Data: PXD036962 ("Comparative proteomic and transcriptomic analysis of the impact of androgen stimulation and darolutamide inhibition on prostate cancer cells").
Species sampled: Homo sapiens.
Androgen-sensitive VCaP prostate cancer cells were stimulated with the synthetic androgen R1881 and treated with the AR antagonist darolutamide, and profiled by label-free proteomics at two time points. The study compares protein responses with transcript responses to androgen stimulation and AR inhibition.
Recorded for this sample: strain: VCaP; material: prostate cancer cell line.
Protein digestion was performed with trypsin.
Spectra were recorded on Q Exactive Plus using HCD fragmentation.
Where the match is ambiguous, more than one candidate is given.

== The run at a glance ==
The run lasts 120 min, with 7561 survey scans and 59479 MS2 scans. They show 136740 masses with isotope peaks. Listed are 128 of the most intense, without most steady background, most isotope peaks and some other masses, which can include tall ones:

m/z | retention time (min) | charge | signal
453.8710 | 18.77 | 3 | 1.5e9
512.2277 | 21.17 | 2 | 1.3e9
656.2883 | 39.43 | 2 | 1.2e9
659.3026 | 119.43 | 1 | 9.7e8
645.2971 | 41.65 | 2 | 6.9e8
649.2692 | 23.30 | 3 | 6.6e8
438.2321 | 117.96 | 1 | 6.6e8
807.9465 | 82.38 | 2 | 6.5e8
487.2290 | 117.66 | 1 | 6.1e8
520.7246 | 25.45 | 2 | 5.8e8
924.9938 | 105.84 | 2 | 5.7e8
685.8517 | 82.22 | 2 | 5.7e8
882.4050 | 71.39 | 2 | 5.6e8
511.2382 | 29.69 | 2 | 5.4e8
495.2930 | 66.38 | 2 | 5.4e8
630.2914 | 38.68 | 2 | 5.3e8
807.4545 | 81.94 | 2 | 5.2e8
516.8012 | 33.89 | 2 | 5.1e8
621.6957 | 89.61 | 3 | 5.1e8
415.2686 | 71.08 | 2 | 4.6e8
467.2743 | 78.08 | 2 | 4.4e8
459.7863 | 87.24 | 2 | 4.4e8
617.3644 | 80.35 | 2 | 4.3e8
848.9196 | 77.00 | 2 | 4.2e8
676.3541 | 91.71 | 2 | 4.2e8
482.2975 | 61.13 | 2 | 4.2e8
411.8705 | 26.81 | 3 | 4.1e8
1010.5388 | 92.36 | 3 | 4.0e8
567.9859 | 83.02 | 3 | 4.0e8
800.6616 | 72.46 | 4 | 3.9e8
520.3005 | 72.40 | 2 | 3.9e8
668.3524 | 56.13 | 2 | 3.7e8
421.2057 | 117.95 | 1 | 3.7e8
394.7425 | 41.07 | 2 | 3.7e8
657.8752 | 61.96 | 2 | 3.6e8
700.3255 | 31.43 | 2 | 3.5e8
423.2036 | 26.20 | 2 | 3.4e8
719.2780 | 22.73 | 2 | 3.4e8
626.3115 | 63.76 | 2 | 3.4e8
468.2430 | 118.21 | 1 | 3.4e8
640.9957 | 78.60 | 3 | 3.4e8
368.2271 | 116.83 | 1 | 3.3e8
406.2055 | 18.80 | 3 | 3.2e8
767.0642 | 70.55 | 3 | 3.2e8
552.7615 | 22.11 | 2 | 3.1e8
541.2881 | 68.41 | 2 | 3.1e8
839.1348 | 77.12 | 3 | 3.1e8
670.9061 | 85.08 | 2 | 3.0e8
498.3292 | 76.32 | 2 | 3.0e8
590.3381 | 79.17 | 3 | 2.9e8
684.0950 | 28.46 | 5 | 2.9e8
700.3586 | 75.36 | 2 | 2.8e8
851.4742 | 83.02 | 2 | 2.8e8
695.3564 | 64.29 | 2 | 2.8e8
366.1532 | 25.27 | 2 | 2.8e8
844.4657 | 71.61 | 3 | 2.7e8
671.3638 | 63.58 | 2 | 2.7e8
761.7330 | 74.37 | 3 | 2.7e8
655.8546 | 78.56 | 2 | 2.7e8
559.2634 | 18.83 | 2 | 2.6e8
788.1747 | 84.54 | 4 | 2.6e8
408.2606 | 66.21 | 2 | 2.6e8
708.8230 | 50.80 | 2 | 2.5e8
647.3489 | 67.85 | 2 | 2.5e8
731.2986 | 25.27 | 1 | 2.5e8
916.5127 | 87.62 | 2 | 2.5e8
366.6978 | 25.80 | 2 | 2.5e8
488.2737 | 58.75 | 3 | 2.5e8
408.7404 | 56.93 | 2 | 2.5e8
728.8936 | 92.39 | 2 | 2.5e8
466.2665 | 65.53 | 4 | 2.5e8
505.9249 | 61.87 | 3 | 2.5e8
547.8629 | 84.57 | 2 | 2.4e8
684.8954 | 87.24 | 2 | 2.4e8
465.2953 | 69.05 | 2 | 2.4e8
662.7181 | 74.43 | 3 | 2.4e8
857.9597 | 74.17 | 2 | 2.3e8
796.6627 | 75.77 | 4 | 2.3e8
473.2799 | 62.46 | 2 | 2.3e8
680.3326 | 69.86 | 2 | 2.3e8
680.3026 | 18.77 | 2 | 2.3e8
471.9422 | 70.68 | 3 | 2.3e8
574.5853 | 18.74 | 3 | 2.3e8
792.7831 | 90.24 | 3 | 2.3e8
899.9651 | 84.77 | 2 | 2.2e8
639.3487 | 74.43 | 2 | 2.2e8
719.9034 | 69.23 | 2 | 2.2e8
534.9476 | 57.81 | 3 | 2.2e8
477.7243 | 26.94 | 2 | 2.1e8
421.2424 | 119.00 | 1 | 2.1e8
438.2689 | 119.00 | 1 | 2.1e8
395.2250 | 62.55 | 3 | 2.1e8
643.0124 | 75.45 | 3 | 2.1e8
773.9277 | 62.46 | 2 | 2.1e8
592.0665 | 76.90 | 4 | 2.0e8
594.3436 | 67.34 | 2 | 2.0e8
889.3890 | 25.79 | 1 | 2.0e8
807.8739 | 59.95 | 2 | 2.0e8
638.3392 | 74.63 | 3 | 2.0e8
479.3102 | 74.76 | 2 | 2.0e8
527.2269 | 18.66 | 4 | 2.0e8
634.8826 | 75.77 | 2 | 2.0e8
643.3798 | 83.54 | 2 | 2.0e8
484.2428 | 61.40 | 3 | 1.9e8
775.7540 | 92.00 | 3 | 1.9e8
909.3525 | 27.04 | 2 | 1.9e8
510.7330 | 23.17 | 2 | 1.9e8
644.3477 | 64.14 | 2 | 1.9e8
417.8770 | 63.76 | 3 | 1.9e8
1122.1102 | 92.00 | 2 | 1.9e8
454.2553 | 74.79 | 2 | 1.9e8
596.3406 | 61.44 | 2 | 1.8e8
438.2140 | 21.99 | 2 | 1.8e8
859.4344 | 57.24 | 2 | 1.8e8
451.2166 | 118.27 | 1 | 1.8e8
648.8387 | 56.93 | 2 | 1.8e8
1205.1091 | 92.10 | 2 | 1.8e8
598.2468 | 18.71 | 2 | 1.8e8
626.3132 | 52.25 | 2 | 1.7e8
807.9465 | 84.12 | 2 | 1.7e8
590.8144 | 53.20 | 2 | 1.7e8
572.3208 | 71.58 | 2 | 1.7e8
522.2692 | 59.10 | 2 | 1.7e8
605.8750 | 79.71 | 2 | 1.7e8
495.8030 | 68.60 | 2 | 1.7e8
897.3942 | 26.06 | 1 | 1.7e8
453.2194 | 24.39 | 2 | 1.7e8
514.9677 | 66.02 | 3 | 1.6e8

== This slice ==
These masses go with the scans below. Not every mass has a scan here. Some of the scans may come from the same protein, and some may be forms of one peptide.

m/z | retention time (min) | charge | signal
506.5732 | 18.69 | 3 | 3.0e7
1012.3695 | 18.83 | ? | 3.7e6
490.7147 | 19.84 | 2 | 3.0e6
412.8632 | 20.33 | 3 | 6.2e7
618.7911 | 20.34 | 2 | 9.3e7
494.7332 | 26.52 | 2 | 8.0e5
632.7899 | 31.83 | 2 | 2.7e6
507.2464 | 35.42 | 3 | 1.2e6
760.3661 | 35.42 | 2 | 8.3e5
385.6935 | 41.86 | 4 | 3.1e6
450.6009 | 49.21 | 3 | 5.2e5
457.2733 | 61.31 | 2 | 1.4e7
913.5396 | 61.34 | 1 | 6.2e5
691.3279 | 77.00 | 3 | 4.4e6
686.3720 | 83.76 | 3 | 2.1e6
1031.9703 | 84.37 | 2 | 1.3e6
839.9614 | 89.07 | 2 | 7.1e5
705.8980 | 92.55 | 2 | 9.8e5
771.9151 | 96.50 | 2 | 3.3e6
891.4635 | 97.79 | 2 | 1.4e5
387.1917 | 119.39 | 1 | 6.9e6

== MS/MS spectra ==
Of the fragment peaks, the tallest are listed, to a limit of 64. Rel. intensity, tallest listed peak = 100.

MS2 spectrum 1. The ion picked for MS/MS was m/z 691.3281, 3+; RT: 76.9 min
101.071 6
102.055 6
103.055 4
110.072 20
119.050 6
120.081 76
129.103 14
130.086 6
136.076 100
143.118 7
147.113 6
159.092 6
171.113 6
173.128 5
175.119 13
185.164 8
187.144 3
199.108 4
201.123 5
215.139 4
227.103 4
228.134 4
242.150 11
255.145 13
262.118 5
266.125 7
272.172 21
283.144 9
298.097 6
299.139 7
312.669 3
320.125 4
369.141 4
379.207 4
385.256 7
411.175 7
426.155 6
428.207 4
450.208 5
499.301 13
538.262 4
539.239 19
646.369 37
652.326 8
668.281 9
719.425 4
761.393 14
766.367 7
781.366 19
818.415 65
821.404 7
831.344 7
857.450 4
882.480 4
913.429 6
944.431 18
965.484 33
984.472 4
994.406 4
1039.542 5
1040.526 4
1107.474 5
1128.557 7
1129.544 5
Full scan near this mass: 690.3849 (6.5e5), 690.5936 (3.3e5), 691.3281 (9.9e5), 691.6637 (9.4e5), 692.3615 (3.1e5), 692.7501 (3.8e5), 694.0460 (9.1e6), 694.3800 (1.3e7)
Annotated peaks: 175.119 (y1 +R); 272.172 (y2 +P); 385.256 (y3 +L); 499.301 (y4 +N); 646.369 (y5 +F); 761.393 (y6 +D); 818.415 (y7 +G); 965.484 (y8 +F); 1128.557 (y9 +Y); 539.239 (b4); 652.326 (b5 +I); 781.366 (b6 +E); 944.431 (b7 +Y); 255.145 (y2-NH3); 228.134 (int. NL); 242.150 (int. QI); 262.118 (int. FN); 266.125 (int. HQ); 298.097 (int. C[+57.0215]H); 320.125 (int. FGD); 379.207 (int. HQI); 426.155 (int. C[+57.0215]HQ); 101.071 (imm Q); 102.055 (imm E); 110.072 (imm H); 120.081 (imm F); 136.076 (imm Y)
Shortlist: {"IC[+57.0215]HQIEYYFGDFNLPR": "confident, 99%"}
Protein: Lupus La protein (SSB, P05455)

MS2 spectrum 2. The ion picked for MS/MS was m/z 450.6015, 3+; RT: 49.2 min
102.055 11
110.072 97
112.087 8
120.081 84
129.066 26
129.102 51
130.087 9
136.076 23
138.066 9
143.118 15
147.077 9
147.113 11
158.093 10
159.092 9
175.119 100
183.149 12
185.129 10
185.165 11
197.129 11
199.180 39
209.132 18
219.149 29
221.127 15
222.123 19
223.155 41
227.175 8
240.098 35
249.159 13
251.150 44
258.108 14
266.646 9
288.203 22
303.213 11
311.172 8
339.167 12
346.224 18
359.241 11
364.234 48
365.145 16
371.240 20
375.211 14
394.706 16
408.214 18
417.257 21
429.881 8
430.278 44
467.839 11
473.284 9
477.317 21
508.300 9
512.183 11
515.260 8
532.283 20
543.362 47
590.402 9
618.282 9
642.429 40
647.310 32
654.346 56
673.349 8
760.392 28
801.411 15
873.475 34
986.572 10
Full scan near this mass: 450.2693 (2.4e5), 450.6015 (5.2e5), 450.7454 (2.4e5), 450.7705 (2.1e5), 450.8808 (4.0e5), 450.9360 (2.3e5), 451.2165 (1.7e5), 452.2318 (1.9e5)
Annotated peaks: 175.119 (y1 +R); 303.213 (y2 +K); 417.257 (y3 +N); 209.132 (y3 2+); 532.283 (y4 +D); 266.646 (y4 2+); 647.310 (y5 +D); 760.392 (y6 +I); 873.475 (y7 +I); 375.211 (y9 3+ +HI); 227.175 (b2 +LL); 364.234 (b3 +H); 477.317 (b4 +I); 590.402 (b5 +I); 158.093 (y1-NH3); 515.260 (y4-NH3); 346.224 (b3-H2O); 199.180 (a2); 110.072 (imm H); 112.087 (imm R-NH3)
Shortlist: {"LLHIIIDDNKR": "confident, 99%"}
Protein: Condensin complex subunit 3 (NCAPG, Q9BPX3)
Probable second peptide in the scan: EQVIAALR, charge 2, m/z 450.27; its peaks: 258.108 (b2); 288.203 (y2); 359.241 (y3); 430.278 (y4); 543.362 (y5); 642.429 (y6)

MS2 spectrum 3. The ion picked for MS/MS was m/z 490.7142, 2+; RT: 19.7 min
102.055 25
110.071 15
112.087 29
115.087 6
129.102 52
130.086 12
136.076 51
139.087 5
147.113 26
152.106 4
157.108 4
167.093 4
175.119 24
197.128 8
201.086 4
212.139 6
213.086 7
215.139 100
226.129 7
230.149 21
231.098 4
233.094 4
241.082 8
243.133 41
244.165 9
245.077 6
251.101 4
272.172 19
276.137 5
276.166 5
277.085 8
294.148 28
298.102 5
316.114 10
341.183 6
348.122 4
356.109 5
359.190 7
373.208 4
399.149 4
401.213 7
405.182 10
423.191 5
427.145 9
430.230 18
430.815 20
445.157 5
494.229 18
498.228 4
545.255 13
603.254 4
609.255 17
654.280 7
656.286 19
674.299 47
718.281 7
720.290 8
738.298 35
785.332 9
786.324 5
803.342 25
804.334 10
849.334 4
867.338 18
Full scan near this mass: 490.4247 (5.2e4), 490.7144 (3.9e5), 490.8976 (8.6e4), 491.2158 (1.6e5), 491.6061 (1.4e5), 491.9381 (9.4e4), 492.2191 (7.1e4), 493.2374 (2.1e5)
Annotated peaks: 147.113 (y1 +K); 294.148 (y2 +M[+15.9949]); 423.191 (y3 +E); 494.229 (y4 +A); 609.255 (y5 +D); 738.298 (y6 +E); 867.338 (y7 +E); 243.133 (b2 +LE); 129.102 (y1-H2O); 130.086 (y1-NH3); 230.149 (y2-CH4SO); 276.137 (y2-H2O); 359.190 (y3-CH4SO); 405.182 (y3-H2O); 430.230 (y4-CH4SO); 545.255 (y5-CH4SO); 674.299 (y6-CH4SO); 720.290 (y6-H2O); 803.342 (y7-CH4SO); 849.334 (y7-H2O); 215.139 (a2); 298.102 (int. EDA-H2O); 316.114 (int. EDA); 348.122 (int. AEM[+15.9949]); 445.157 (int. EEDA); 102.055 (imm E)
Shortlist: {"LEEDAEM[+15.9949]K": "confident, 99%"}
Protein: Lupus La protein (SSB, P05455)

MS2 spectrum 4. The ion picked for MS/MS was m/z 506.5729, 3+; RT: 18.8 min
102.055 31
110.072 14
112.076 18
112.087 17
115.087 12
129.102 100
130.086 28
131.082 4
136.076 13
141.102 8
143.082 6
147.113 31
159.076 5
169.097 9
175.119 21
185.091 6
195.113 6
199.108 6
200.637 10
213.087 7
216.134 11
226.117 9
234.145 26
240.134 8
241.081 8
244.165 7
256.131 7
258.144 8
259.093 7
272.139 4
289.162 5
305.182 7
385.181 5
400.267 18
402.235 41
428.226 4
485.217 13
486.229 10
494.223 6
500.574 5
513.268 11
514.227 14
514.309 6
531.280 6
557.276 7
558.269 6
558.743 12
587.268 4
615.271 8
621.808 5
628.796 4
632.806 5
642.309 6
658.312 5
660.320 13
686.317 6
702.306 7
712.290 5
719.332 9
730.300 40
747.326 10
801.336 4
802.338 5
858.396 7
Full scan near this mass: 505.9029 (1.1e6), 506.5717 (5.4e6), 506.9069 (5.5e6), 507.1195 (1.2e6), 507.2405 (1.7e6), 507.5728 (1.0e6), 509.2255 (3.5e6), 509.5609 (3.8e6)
Annotated peaks: 147.113 (y1 +K); 234.145 (y2 +S); 305.182 (y3 +A); 402.235 (y4 +P); 531.280 (y5 +E); 660.320 (y6 +E); 385.181 (b3 +[+27.9949]-ARE); 514.227 (b4 +E); 615.271 (b5 +T); 730.300 (b6 +D); 858.396 (b7 +K); 494.223 (b8 2+ +E); 558.743 (b9 2+ +E); 129.102 (y1-H2O); 130.086 (y1-NH3); 216.134 (y2-H2O); 513.268 (y5-H2O); 642.309 (y6-H2O); 558.269 (y10-H2O 2+); 712.290 (b6-H2O); 485.217 (b8-H2O 2+); 486.229 (a4); 702.306 (a6); 500.574 (p-H2O 3+); 256.131 (int. PAS); 102.055 (imm E); 112.087 (imm R-NH3)
Shortlist: {"[+27.9949]-AREETDKEEPASK": "probable, 85%"}
Protein: Lupus La protein (SSB, P05455)

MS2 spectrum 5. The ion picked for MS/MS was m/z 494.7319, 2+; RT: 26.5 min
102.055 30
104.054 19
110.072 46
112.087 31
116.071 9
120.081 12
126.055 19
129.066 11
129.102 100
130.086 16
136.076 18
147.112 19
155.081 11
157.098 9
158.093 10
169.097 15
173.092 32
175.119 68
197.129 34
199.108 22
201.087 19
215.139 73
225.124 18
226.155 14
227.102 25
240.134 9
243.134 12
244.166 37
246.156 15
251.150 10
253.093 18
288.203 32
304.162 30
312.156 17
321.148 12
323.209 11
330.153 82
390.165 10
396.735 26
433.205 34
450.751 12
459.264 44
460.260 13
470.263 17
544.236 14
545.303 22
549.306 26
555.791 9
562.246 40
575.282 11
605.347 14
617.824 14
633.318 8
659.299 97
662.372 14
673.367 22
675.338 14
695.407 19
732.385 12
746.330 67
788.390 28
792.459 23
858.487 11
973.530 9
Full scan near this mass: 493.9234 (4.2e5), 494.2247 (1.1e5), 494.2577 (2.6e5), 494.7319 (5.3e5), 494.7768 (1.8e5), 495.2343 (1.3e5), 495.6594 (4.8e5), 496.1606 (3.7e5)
Annotated peaks: 175.119 (y1 +R); 304.162 (y2 +E); 433.205 (y3 +E); 562.246 (y4 +E); 659.299 (y5 +P); 330.153 (y5 2+); 746.330 (y6 +S); 243.134 (b2 +EL); 158.093 (y1-NH3); 544.236 (y4-H2O); 321.148 (y5-H2O 2+); 225.124 (b2-H2O); 312.156 (b3-H2O); 102.055 (a1); 215.139 (a2); 112.087 (imm R-NH3)
Shortlist: {"ELSPEEER": "confident, 99%"}
Protein: Glycogenin-2 (GYG2, O15488)

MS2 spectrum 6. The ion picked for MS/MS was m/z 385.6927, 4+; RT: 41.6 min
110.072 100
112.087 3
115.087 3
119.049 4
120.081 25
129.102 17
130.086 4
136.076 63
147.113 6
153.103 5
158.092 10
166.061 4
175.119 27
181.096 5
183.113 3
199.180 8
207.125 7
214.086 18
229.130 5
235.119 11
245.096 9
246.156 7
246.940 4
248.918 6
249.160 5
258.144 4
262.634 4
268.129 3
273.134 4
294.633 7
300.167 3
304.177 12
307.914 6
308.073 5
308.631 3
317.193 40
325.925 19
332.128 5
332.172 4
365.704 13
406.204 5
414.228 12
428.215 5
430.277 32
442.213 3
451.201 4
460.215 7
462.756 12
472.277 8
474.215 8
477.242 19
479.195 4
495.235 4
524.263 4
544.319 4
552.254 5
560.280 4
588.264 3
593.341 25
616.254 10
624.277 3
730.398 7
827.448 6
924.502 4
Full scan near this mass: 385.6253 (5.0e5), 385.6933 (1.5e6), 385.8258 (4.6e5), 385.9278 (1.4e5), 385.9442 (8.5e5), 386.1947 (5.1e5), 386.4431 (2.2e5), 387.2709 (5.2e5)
Annotated peaks: 175.119 (y1 +R); 246.156 (y2 +A); 317.193 (y3 +A); 430.277 (y4 +L); 593.341 (y5 +Y); 730.398 (y6 +H); 365.704 (y6 2+); 827.448 (y7 +P); 414.228 (y7 2+); 924.502 (y8 +P); 462.756 (y8 2+); 245.096 (b2 +PM[+15.9949]); 332.128 (b3 +S); 479.195 (b4 +F); 616.254 (b5 +H); 308.631 (b5 2+); 474.215 (b8 2+ +PPH); 158.092 (y1-NH3); 229.130 (y2-NH3); 300.167 (y3-NH3); 181.096 (b2-CH4SO); 268.129 (b3-CH4SO); 552.254 (b5-CH4SO); 451.201 (a4); 207.125 (int. HP-CO); 235.119 (int. HP); 332.172 (int. HPP); 495.235 (int. PPHY); 110.072 (imm H); 112.087 (imm R-NH3); 120.081 (imm F); 136.076 (imm Y)
Shortlist: {"PM[+15.9949]SFHPPHYLAAR": "probable, 90%"}

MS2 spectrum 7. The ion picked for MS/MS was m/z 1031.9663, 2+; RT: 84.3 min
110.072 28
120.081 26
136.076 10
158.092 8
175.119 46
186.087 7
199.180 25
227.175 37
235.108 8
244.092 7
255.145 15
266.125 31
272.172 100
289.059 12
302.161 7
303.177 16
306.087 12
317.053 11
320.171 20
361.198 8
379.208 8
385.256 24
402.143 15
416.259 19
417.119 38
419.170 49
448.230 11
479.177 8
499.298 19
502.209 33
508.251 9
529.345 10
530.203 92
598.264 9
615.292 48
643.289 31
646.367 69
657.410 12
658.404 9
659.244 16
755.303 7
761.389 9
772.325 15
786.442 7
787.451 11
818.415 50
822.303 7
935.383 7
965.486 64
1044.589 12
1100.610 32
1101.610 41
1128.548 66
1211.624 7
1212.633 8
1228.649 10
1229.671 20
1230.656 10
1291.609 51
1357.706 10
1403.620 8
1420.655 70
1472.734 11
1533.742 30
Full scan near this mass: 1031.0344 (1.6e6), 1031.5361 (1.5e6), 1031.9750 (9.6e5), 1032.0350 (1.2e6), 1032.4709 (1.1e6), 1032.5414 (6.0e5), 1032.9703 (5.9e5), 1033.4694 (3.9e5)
Against scan 1, the neutral mass is about 9.04 Da lighter. Shared peaks include scan 1's y2, y3, y4, y5, y6, y7, y8 and y9. Moved by the same mass: scan 1's b4 to 530.203, b5 to 643.289, b6 to 772.325, b7 to 935.383.
Annotated peaks: 175.119 (y1 +R); 272.172 (y2 +P); 385.256 (y3 +L); 499.298 (y4 +N); 646.367 (y5 +F); 761.389 (y6 +D); 818.415 (y7 +G); 965.486 (y8 +F); 1128.548 (y9 +Y); 1291.609 (y10 +Y); 1420.655 (y11 +E); 1533.742 (y12 +I); 402.143 (b3 +IC[+47.9847]H); 530.203 (b4 +Q); 643.289 (b5 +I); 772.325 (b6 +E); 935.383 (b7 +Y); 158.092 (y1-NH3); 255.145 (y2-NH3); 1403.620 (y11-NH3); 755.303 (b6-NH3); 502.209 (a4); 615.292 (a5); 266.125 (int. HQ); 289.059 (int. C[+47.9847]H); 379.208 (int. HQI); 417.119 (int. C[+47.9847]HQ); 508.251 (int. HQIE); 110.072 (imm H); 120.081 (imm F); 136.076 (imm Y)
Shortlist: {"IC[+47.9847]HQIEYYFGDFNLPR": "probable, 85%"}
Protein: Lupus La protein (SSB, P05455)

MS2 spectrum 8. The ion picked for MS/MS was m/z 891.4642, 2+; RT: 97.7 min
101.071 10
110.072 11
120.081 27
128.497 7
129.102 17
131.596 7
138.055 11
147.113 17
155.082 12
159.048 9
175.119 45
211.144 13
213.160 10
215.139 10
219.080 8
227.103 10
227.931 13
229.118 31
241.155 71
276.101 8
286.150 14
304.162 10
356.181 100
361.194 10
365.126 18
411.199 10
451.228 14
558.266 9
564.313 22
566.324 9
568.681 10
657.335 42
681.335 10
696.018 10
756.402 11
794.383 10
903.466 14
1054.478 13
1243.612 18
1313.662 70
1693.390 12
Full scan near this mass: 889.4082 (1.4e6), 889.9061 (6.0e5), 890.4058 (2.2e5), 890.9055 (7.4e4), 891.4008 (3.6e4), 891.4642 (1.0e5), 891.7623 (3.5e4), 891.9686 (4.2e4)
Annotated peaks: 147.113 (y1 +K); 657.335 (y5); 756.402 (y6 +V); 903.466 (y7 +F); 1313.662 (y13); 241.155 (b2 +[+27.9949]-VI); 356.181 (b3 +D); 566.324 (b5 +LP); 129.102 (y1-H2O); 213.160 (a2); 155.082 (int. PG); 211.144 (int. LP); 229.118 (int. ID); 411.199 (int. PGGGAA); 110.072 (imm H); 120.081 (imm F)
Shortlist: {"[+27.9949]-VIDLPGGGAAFVMEHLK": "likely, 80%"}
Protein: Fructosamine-3-kinase (FN3K, Q9H479), if the peptide is right

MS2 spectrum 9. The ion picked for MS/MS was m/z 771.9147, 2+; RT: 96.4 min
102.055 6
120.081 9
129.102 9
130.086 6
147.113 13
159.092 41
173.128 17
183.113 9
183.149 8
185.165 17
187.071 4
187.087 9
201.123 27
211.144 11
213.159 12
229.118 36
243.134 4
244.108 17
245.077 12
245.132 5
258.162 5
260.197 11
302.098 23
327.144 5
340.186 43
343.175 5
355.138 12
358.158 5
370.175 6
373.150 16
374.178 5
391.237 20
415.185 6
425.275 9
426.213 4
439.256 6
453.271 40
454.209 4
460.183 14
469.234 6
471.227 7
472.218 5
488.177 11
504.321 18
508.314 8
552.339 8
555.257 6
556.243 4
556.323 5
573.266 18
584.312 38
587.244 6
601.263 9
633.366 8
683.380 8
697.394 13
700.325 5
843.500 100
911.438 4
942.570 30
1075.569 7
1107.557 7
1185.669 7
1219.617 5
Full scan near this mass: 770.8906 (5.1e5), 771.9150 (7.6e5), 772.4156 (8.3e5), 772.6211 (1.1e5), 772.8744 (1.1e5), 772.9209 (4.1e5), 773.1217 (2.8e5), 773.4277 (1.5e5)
Annotated peaks: 147.113 (y1 +K); 260.197 (y2 +I); 391.237 (y3 +M); 504.321 (y4 +I); 633.366 (y5 +E); 843.500 (y7 +PL); 942.570 (y8 +V); 1185.669 (y10 +GW); 229.118 (b2 +LD); 358.158 (b3 +E); 415.185 (b4 +G); 601.263 (b5 +W); 700.325 (b6 +V); 129.102 (y1-H2O); 130.086 (y1-NH3); 201.123 (a2); 573.266 (a5); 183.149 (int. PL-CO); 187.071 (int. EG); 211.144 (int. PL); 243.134 (int. LE); 244.108 (int. GW); 245.077 (int. DE); 245.132 (int. IM); 302.098 (int. DEG); 340.186 (int. PLE); 343.175 (int. GWV); 355.138 (int. EGW-H2O); 373.150 (int. EGW); 439.256 (int. VPLE); 453.271 (int. PLEI); 472.218 (int. EGWV); 488.177 (int. DEGW); 584.312 (int. PLEIM); 697.394 (int. PLEIMI); 102.055 (imm E); 159.092 (imm W)
Shortlist: {"LDEGWVPLEIMIK": "confident, 99%"}
Protein: Lupus La protein (SSB, P05455)

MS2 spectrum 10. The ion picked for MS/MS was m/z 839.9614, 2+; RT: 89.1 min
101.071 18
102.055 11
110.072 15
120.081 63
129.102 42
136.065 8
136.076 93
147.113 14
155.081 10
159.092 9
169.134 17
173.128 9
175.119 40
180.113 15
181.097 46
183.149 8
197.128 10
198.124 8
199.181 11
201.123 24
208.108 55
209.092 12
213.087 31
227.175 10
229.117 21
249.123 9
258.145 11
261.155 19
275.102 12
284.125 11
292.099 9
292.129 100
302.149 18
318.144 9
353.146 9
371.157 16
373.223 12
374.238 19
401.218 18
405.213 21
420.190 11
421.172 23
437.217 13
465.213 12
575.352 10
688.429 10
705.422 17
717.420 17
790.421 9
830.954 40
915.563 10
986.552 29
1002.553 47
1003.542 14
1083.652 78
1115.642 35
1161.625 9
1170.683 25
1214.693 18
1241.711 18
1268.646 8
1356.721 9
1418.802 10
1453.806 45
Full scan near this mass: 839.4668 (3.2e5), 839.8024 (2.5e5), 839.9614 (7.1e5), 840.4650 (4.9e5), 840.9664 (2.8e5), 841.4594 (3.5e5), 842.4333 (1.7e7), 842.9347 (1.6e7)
Annotated peaks: 175.119 (y1 +R); 575.352 (y5); 688.429 (y6 +L); 915.563 (y8 +NL); 1083.652 (y10 +PA); 1170.683 (y11 +S); 1241.711 (y12 +A); 1453.806 (y14 +PD); 208.108 (b2-H2O); 209.092 (b2-NH3); 420.190 (b4-H2O); 421.172 (b4-NH3); 101.071 (a1); 198.124 (a2); 830.954 (p-H2O 2+); 284.125 (int. PDA); 371.157 (int. PDAS)
Shortlist: {"QPPDASPANLLTSLVR": "confident, 99%"}
Protein: Nuclear receptor subfamily 4immunitygroup A member 1 (NR4A1, P22736)

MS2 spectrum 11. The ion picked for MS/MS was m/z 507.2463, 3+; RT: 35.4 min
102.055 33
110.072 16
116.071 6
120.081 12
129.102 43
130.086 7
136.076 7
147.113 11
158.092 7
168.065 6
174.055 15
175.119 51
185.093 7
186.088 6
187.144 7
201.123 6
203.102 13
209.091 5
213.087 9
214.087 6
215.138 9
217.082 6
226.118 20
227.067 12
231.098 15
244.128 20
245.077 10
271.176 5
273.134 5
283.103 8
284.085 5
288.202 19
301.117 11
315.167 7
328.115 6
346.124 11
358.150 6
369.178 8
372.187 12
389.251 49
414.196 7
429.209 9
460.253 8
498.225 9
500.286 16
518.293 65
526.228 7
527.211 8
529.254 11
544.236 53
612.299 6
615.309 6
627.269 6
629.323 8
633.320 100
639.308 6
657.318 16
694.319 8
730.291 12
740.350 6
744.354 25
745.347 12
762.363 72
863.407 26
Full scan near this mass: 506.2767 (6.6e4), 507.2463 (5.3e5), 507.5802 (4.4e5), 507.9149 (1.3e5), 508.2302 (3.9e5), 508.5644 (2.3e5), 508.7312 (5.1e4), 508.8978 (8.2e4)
Annotated peaks: 175.119 (y1 +R); 288.202 (y2 +I); 389.251 (y3 +T); 518.293 (y4 +E); 633.320 (y5 +D); 762.363 (y6 +E); 863.407 (y7 +T); 244.128 (b2 +DK); 372.187 (b3 +Q); 429.209 (b4 +G); 544.236 (b5 +D); 657.318 (b6 +I); 158.092 (y1-NH3); 271.176 (y2-NH3); 500.286 (y4-H2O); 615.309 (y5-H2O); 744.354 (y6-H2O); 226.118 (b2-H2O); 526.228 (b5-H2O); 527.211 (b5-NH3); 639.308 (b6-H2O); 740.350 (b7-H2O); 629.323 (a6); 186.088 (int. QG); 187.144 (int. IT-CO); 203.102 (int. TE-CO); 213.087 (int. TE-H2O); 215.138 (int. IT); 217.082 (int. ED-CO); 227.067 (int. ED-H2O); 231.098 (int. TE); 245.077 (int. ED); 328.115 (int. TED-H2O); 346.124 (int. TED); 414.196 (int. QGDI); 102.055 (imm E)
Shortlist: {"DKQGDITEDETIR": "confident, 98%"}
Protein: Vacuolar protein-sorting-associated protein 36 (VPS36, Q86VN1)

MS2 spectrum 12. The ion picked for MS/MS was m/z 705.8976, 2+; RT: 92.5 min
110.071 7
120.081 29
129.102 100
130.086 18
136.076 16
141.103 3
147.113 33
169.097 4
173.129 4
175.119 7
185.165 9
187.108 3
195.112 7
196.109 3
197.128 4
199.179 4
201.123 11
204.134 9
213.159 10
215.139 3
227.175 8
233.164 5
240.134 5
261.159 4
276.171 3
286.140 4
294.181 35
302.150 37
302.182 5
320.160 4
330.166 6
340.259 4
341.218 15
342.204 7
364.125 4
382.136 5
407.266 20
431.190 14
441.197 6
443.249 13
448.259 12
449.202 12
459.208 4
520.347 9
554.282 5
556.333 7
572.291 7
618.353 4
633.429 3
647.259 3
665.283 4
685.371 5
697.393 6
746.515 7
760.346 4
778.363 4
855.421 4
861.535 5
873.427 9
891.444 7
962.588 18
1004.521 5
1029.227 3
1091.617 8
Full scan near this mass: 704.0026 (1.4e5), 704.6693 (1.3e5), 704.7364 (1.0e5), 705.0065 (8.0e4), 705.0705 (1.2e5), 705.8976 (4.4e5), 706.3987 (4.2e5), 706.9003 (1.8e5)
Annotated peaks: 147.113 (y1 +K); 294.181 (y2 +F); 407.266 (y3 +L); 520.347 (y4 +I); 633.429 (y5 +L); 746.515 (y6 +L); 861.535 (y7 +D); 962.588 (y8 +T); 1091.617 (y9 +E); 320.160 (b2 +[+27.9949]-YK); 449.202 (b3 +E); 665.283 (b5 +TD); 778.363 (b6 +L); 891.444 (b7 +L); 1004.521 (b8 +I); 129.102 (y1-H2O); 130.086 (y1-NH3); 276.171 (y2-H2O); 302.150 (b2-H2O); 431.190 (b3-H2O); 647.259 (b5-H2O); 760.346 (b6-H2O); 873.427 (b7-H2O); 697.393 (p-NH3 2+); 199.179 (int. LL-CO); 227.175 (int. LL); 233.164 (int. LF-CO); 261.159 (int. LF); 330.166 (int. TDL); 340.259 (int. LLI); 342.204 (int. DLL); 443.249 (int. TDLL); 459.208 (int. ETDL); 120.081 (imm F); 136.076 (imm Y)
Shortlist: {"[+27.9949]-YKETDLLILFK": "probable, 90%"}
Protein: Lupus La protein (SSB, P05455)

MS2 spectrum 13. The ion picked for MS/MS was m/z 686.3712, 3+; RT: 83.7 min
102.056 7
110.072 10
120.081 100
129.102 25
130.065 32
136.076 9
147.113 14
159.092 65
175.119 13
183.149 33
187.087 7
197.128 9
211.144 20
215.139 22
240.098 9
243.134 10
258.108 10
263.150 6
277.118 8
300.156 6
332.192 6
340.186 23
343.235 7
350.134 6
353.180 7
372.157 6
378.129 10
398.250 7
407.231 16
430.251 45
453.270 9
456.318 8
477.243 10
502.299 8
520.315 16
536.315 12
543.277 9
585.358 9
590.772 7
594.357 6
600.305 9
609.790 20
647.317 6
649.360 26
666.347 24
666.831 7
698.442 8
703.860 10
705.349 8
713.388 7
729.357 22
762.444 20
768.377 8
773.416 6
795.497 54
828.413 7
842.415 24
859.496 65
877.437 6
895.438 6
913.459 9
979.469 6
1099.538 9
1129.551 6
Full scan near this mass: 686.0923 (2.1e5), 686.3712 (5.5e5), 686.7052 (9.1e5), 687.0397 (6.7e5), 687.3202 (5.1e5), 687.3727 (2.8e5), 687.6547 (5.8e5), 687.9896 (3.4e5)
Annotated peaks: 147.113 (y1 +K); 407.231 (y3 +M[+15.9949]I); 520.315 (y4 +I); 649.360 (y5 +E); 762.444 (y6 +L); 859.496 (y7 +P); 430.251 (y7 2+); 258.108 (b2 +EQ); 913.459 (b8); 1099.538 (b9 +W); 129.102 (y1-H2O); 343.235 (y3-CH4SO); 456.318 (y4-CH4SO); 585.358 (y5-CH4SO); 698.442 (y6-CH4SO); 795.497 (y7-CH4SO); 398.250 (y7-CH4SO 2+); 240.098 (b2-H2O); 353.180 (b3-H2O); 594.357 (b5-H2O); 102.056 (a1); 340.186 (int. PLE); 453.270 (int. PLEI); 600.305 (int. PLEIM[+15.9949]); 713.388 (int. PLEIM[+15.9949]I); 159.092 (imm W)
Shortlist: {"EQIKLDEGWVPLEIM[+15.9949]IK": "confident, 99%"}
Protein: Lupus La protein (SSB, P05455)

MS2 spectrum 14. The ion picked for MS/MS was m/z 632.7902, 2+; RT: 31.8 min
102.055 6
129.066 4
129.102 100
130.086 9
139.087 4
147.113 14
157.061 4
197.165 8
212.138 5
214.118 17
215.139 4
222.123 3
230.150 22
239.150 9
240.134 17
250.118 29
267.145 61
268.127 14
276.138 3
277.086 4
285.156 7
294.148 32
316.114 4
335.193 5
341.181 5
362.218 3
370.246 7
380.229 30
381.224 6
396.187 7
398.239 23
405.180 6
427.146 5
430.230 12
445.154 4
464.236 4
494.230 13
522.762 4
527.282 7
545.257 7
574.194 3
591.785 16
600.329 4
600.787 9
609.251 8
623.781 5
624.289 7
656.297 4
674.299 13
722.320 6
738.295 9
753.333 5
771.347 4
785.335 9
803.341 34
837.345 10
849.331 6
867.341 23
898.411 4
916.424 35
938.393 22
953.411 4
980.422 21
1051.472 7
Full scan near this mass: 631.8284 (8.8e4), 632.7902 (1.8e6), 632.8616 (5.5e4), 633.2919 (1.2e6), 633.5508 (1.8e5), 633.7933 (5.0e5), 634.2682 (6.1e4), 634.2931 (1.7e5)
Compared with scan 3, the neutral mass is about 284.15 Da heavier. Recurring here: that scan's y1, y2, y4, y5, y6 and y7. Shifted by that mass: scan 3's b2 to 527.282 (b4 here).
Annotated peaks: 147.113 (y1 +K); 294.148 (y2 +M[+15.9949]); 494.230 (y4 +AE); 609.251 (y5 +D); 738.295 (y6 +E); 867.341 (y7 +E); 980.422 (y8 +L); 157.061 (b1 +[+27.9949]-Q); 285.156 (b2 +K); 398.239 (b3 +L); 527.282 (b4 +E); 771.347 (b6 +ED); 129.102 (y1-H2O); 130.086 (y1-NH3); 230.150 (y2-CH4SO); 276.138 (y2-H2O); 405.180 (y3-H2O); 430.230 (y4-CH4SO); 545.257 (y5-CH4SO); 674.299 (y6-CH4SO); 803.341 (y7-CH4SO); 849.331 (y7-H2O); 916.424 (y8-CH4SO); 267.145 (b2-H2O); 268.127 (b2-NH3); 380.229 (b3-H2O); 753.333 (b6-H2O); 953.411 (b8-H2O); 129.066 (a1); 370.246 (a3); 600.787 (p-CH4SO 2+); 623.781 (p-H2O 2+); 277.086 (int. EM[+15.9949]); 316.114 (int. EDA); 445.154 (int. EEDA); 102.055 (imm E); 624.289 (p-H2O 2+ 13C)
Shortlist: {"[+27.9949]-QKLEEDAEM[+15.9949]K": "probable, 90%"}
Protein: Lupus La protein (SSB, P05455)

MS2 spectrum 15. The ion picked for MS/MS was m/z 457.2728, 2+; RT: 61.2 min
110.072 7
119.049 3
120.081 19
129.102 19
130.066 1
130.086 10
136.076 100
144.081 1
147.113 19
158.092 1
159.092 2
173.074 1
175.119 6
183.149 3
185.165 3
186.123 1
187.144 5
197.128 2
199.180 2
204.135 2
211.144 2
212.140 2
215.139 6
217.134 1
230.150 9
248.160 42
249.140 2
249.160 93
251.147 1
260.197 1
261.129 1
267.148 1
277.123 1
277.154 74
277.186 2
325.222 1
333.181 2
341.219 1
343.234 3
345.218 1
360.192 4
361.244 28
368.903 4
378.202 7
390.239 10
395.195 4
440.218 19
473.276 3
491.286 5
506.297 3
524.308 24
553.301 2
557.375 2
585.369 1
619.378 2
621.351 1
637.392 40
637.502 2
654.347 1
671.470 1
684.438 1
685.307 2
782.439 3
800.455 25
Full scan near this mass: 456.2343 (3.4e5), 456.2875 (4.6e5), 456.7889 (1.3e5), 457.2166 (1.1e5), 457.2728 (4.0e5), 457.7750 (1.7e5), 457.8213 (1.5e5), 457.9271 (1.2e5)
Annotated peaks: 147.113 (y1 +K); 248.160 (y2 +T); 361.244 (y3 +L); 524.308 (y4 +Y); 637.392 (y5 +L); 800.455 (y6 +Y); 277.154 (b2 +IY); 390.239 (b3 +L); 553.301 (b4 +Y); 129.102 (y1-H2O); 130.086 (y1-NH3); 230.150 (y2-H2O); 343.234 (y3-H2O); 506.297 (y4-H2O); 619.378 (y5-H2O); 782.439 (y6-H2O); 249.160 (a2); 187.144 (int. LT-CO); 197.128 (int. LT-H2O); 215.139 (int. LT); 360.192 (int. YLT-H2O); 378.202 (int. YLT); 440.218 (int. YLY); 491.286 (int. LYLT); 136.076 (imm Y)
Shortlist: {"IYLYLTK": "probable, 90%"}
Protein: Glycine--tRNA ligase (GARS1, P41250)

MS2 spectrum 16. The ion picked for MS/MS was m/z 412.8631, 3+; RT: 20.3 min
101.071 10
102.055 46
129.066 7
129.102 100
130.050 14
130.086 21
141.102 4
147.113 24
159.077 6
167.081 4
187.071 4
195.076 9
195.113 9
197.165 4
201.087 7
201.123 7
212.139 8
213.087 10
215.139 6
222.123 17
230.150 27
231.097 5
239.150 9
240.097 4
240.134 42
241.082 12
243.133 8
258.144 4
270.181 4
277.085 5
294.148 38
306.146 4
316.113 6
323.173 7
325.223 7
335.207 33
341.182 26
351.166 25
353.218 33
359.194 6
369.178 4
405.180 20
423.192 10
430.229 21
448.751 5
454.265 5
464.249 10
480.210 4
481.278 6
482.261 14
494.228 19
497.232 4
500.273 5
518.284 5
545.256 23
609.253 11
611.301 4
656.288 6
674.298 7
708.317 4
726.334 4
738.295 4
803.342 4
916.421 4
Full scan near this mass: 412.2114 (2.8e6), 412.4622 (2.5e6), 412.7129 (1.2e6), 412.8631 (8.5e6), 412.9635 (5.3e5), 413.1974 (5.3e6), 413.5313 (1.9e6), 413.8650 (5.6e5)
Relative to scan 14, this peptide measures about 28.00 Da lighter. The peaks in common include scan 14's y1, y2, y4, y5 and y6.
Annotated peaks: 147.113 (y1 +K); 294.148 (y2 +M[+15.9949]); 423.192 (y3 +E); 494.228 (y4 +A); 609.253 (y5 +D); 738.295 (y6 +E); 129.102 (y1-H2O); 130.086 (y1-NH3); 230.150 (y2-CH4SO); 359.194 (y3-CH4SO); 405.180 (y3-H2O); 430.229 (y4-CH4SO); 545.256 (y5-CH4SO); 674.298 (y6-CH4SO); 803.342 (y7-CH4SO); 916.421 (y8-CH4SO); 239.150 (b2-H2O); 240.134 (b2-NH3); 353.218 (b3-NH3); 481.278 (b4-H2O); 482.261 (b4-NH3); 611.301 (b5-NH3); 726.334 (b6-NH3); 101.071 (a1); 316.113 (int. EDA); 500.273 (int. KLEE); 102.055 (imm E)
Shortlist: {"QKLEEDAEM[+15.9949]K": "confident, 99%"}
Protein: Lupus La protein (SSB, P05455)

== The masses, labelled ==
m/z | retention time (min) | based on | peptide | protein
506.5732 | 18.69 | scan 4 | [+27.9949]-AREETDKEEPASK | SSB
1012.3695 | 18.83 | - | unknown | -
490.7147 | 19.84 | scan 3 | LEEDAEM[+15.9949]K | SSB
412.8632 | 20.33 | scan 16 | QKLEEDAEM[+15.9949]K | SSB
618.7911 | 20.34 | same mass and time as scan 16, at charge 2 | QKLEEDAEM[+15.9949]K | SSB
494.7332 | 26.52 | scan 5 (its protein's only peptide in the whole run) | ELSPEEER | GYG2 (rests on one peptide)
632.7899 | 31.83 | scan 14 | [+27.9949]-QKLEEDAEM[+15.9949]K | SSB
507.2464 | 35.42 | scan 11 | DKQGDITEDETIR | VPS36
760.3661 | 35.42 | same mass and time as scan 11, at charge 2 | DKQGDITEDETIR | VPS36
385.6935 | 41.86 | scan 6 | PM[+15.9949]SFHPPHYLAAR | -
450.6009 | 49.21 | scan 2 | LLHIIIDDNKR | NCAPG
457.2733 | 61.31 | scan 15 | IYLYLTK | GARS1
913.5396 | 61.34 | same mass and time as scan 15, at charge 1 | IYLYLTK | GARS1
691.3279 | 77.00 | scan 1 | IC[+57.0215]HQIEYYFGDFNLPR | SSB
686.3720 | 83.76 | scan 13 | EQIKLDEGWVPLEIM[+15.9949]IK | SSB
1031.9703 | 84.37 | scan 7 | IC[+47.9847]HQIEYYFGDFNLPR | SSB
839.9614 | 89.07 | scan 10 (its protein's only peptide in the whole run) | QPPDASPANLLTSLVR | NR4A1 (rests on one peptide)
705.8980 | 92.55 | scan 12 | [+27.9949]-YKETDLLILFK | SSB
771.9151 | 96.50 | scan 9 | LDEGWVPLEIMIK | SSB
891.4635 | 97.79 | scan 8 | [+27.9949]-VIDLPGGGAAFVMEHLK (uncertain) | FN3K, if the peptide is right
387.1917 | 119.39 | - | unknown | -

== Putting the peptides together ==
- Scans 1, 3, 4, 7, 9, 12, 13, 14 and 16: 7 peptides of Lupus La protein (SSB, P05455). These scans cover residues 17-32, 38-54, 175-185, 215-224 and 385-397 of its 408 residues.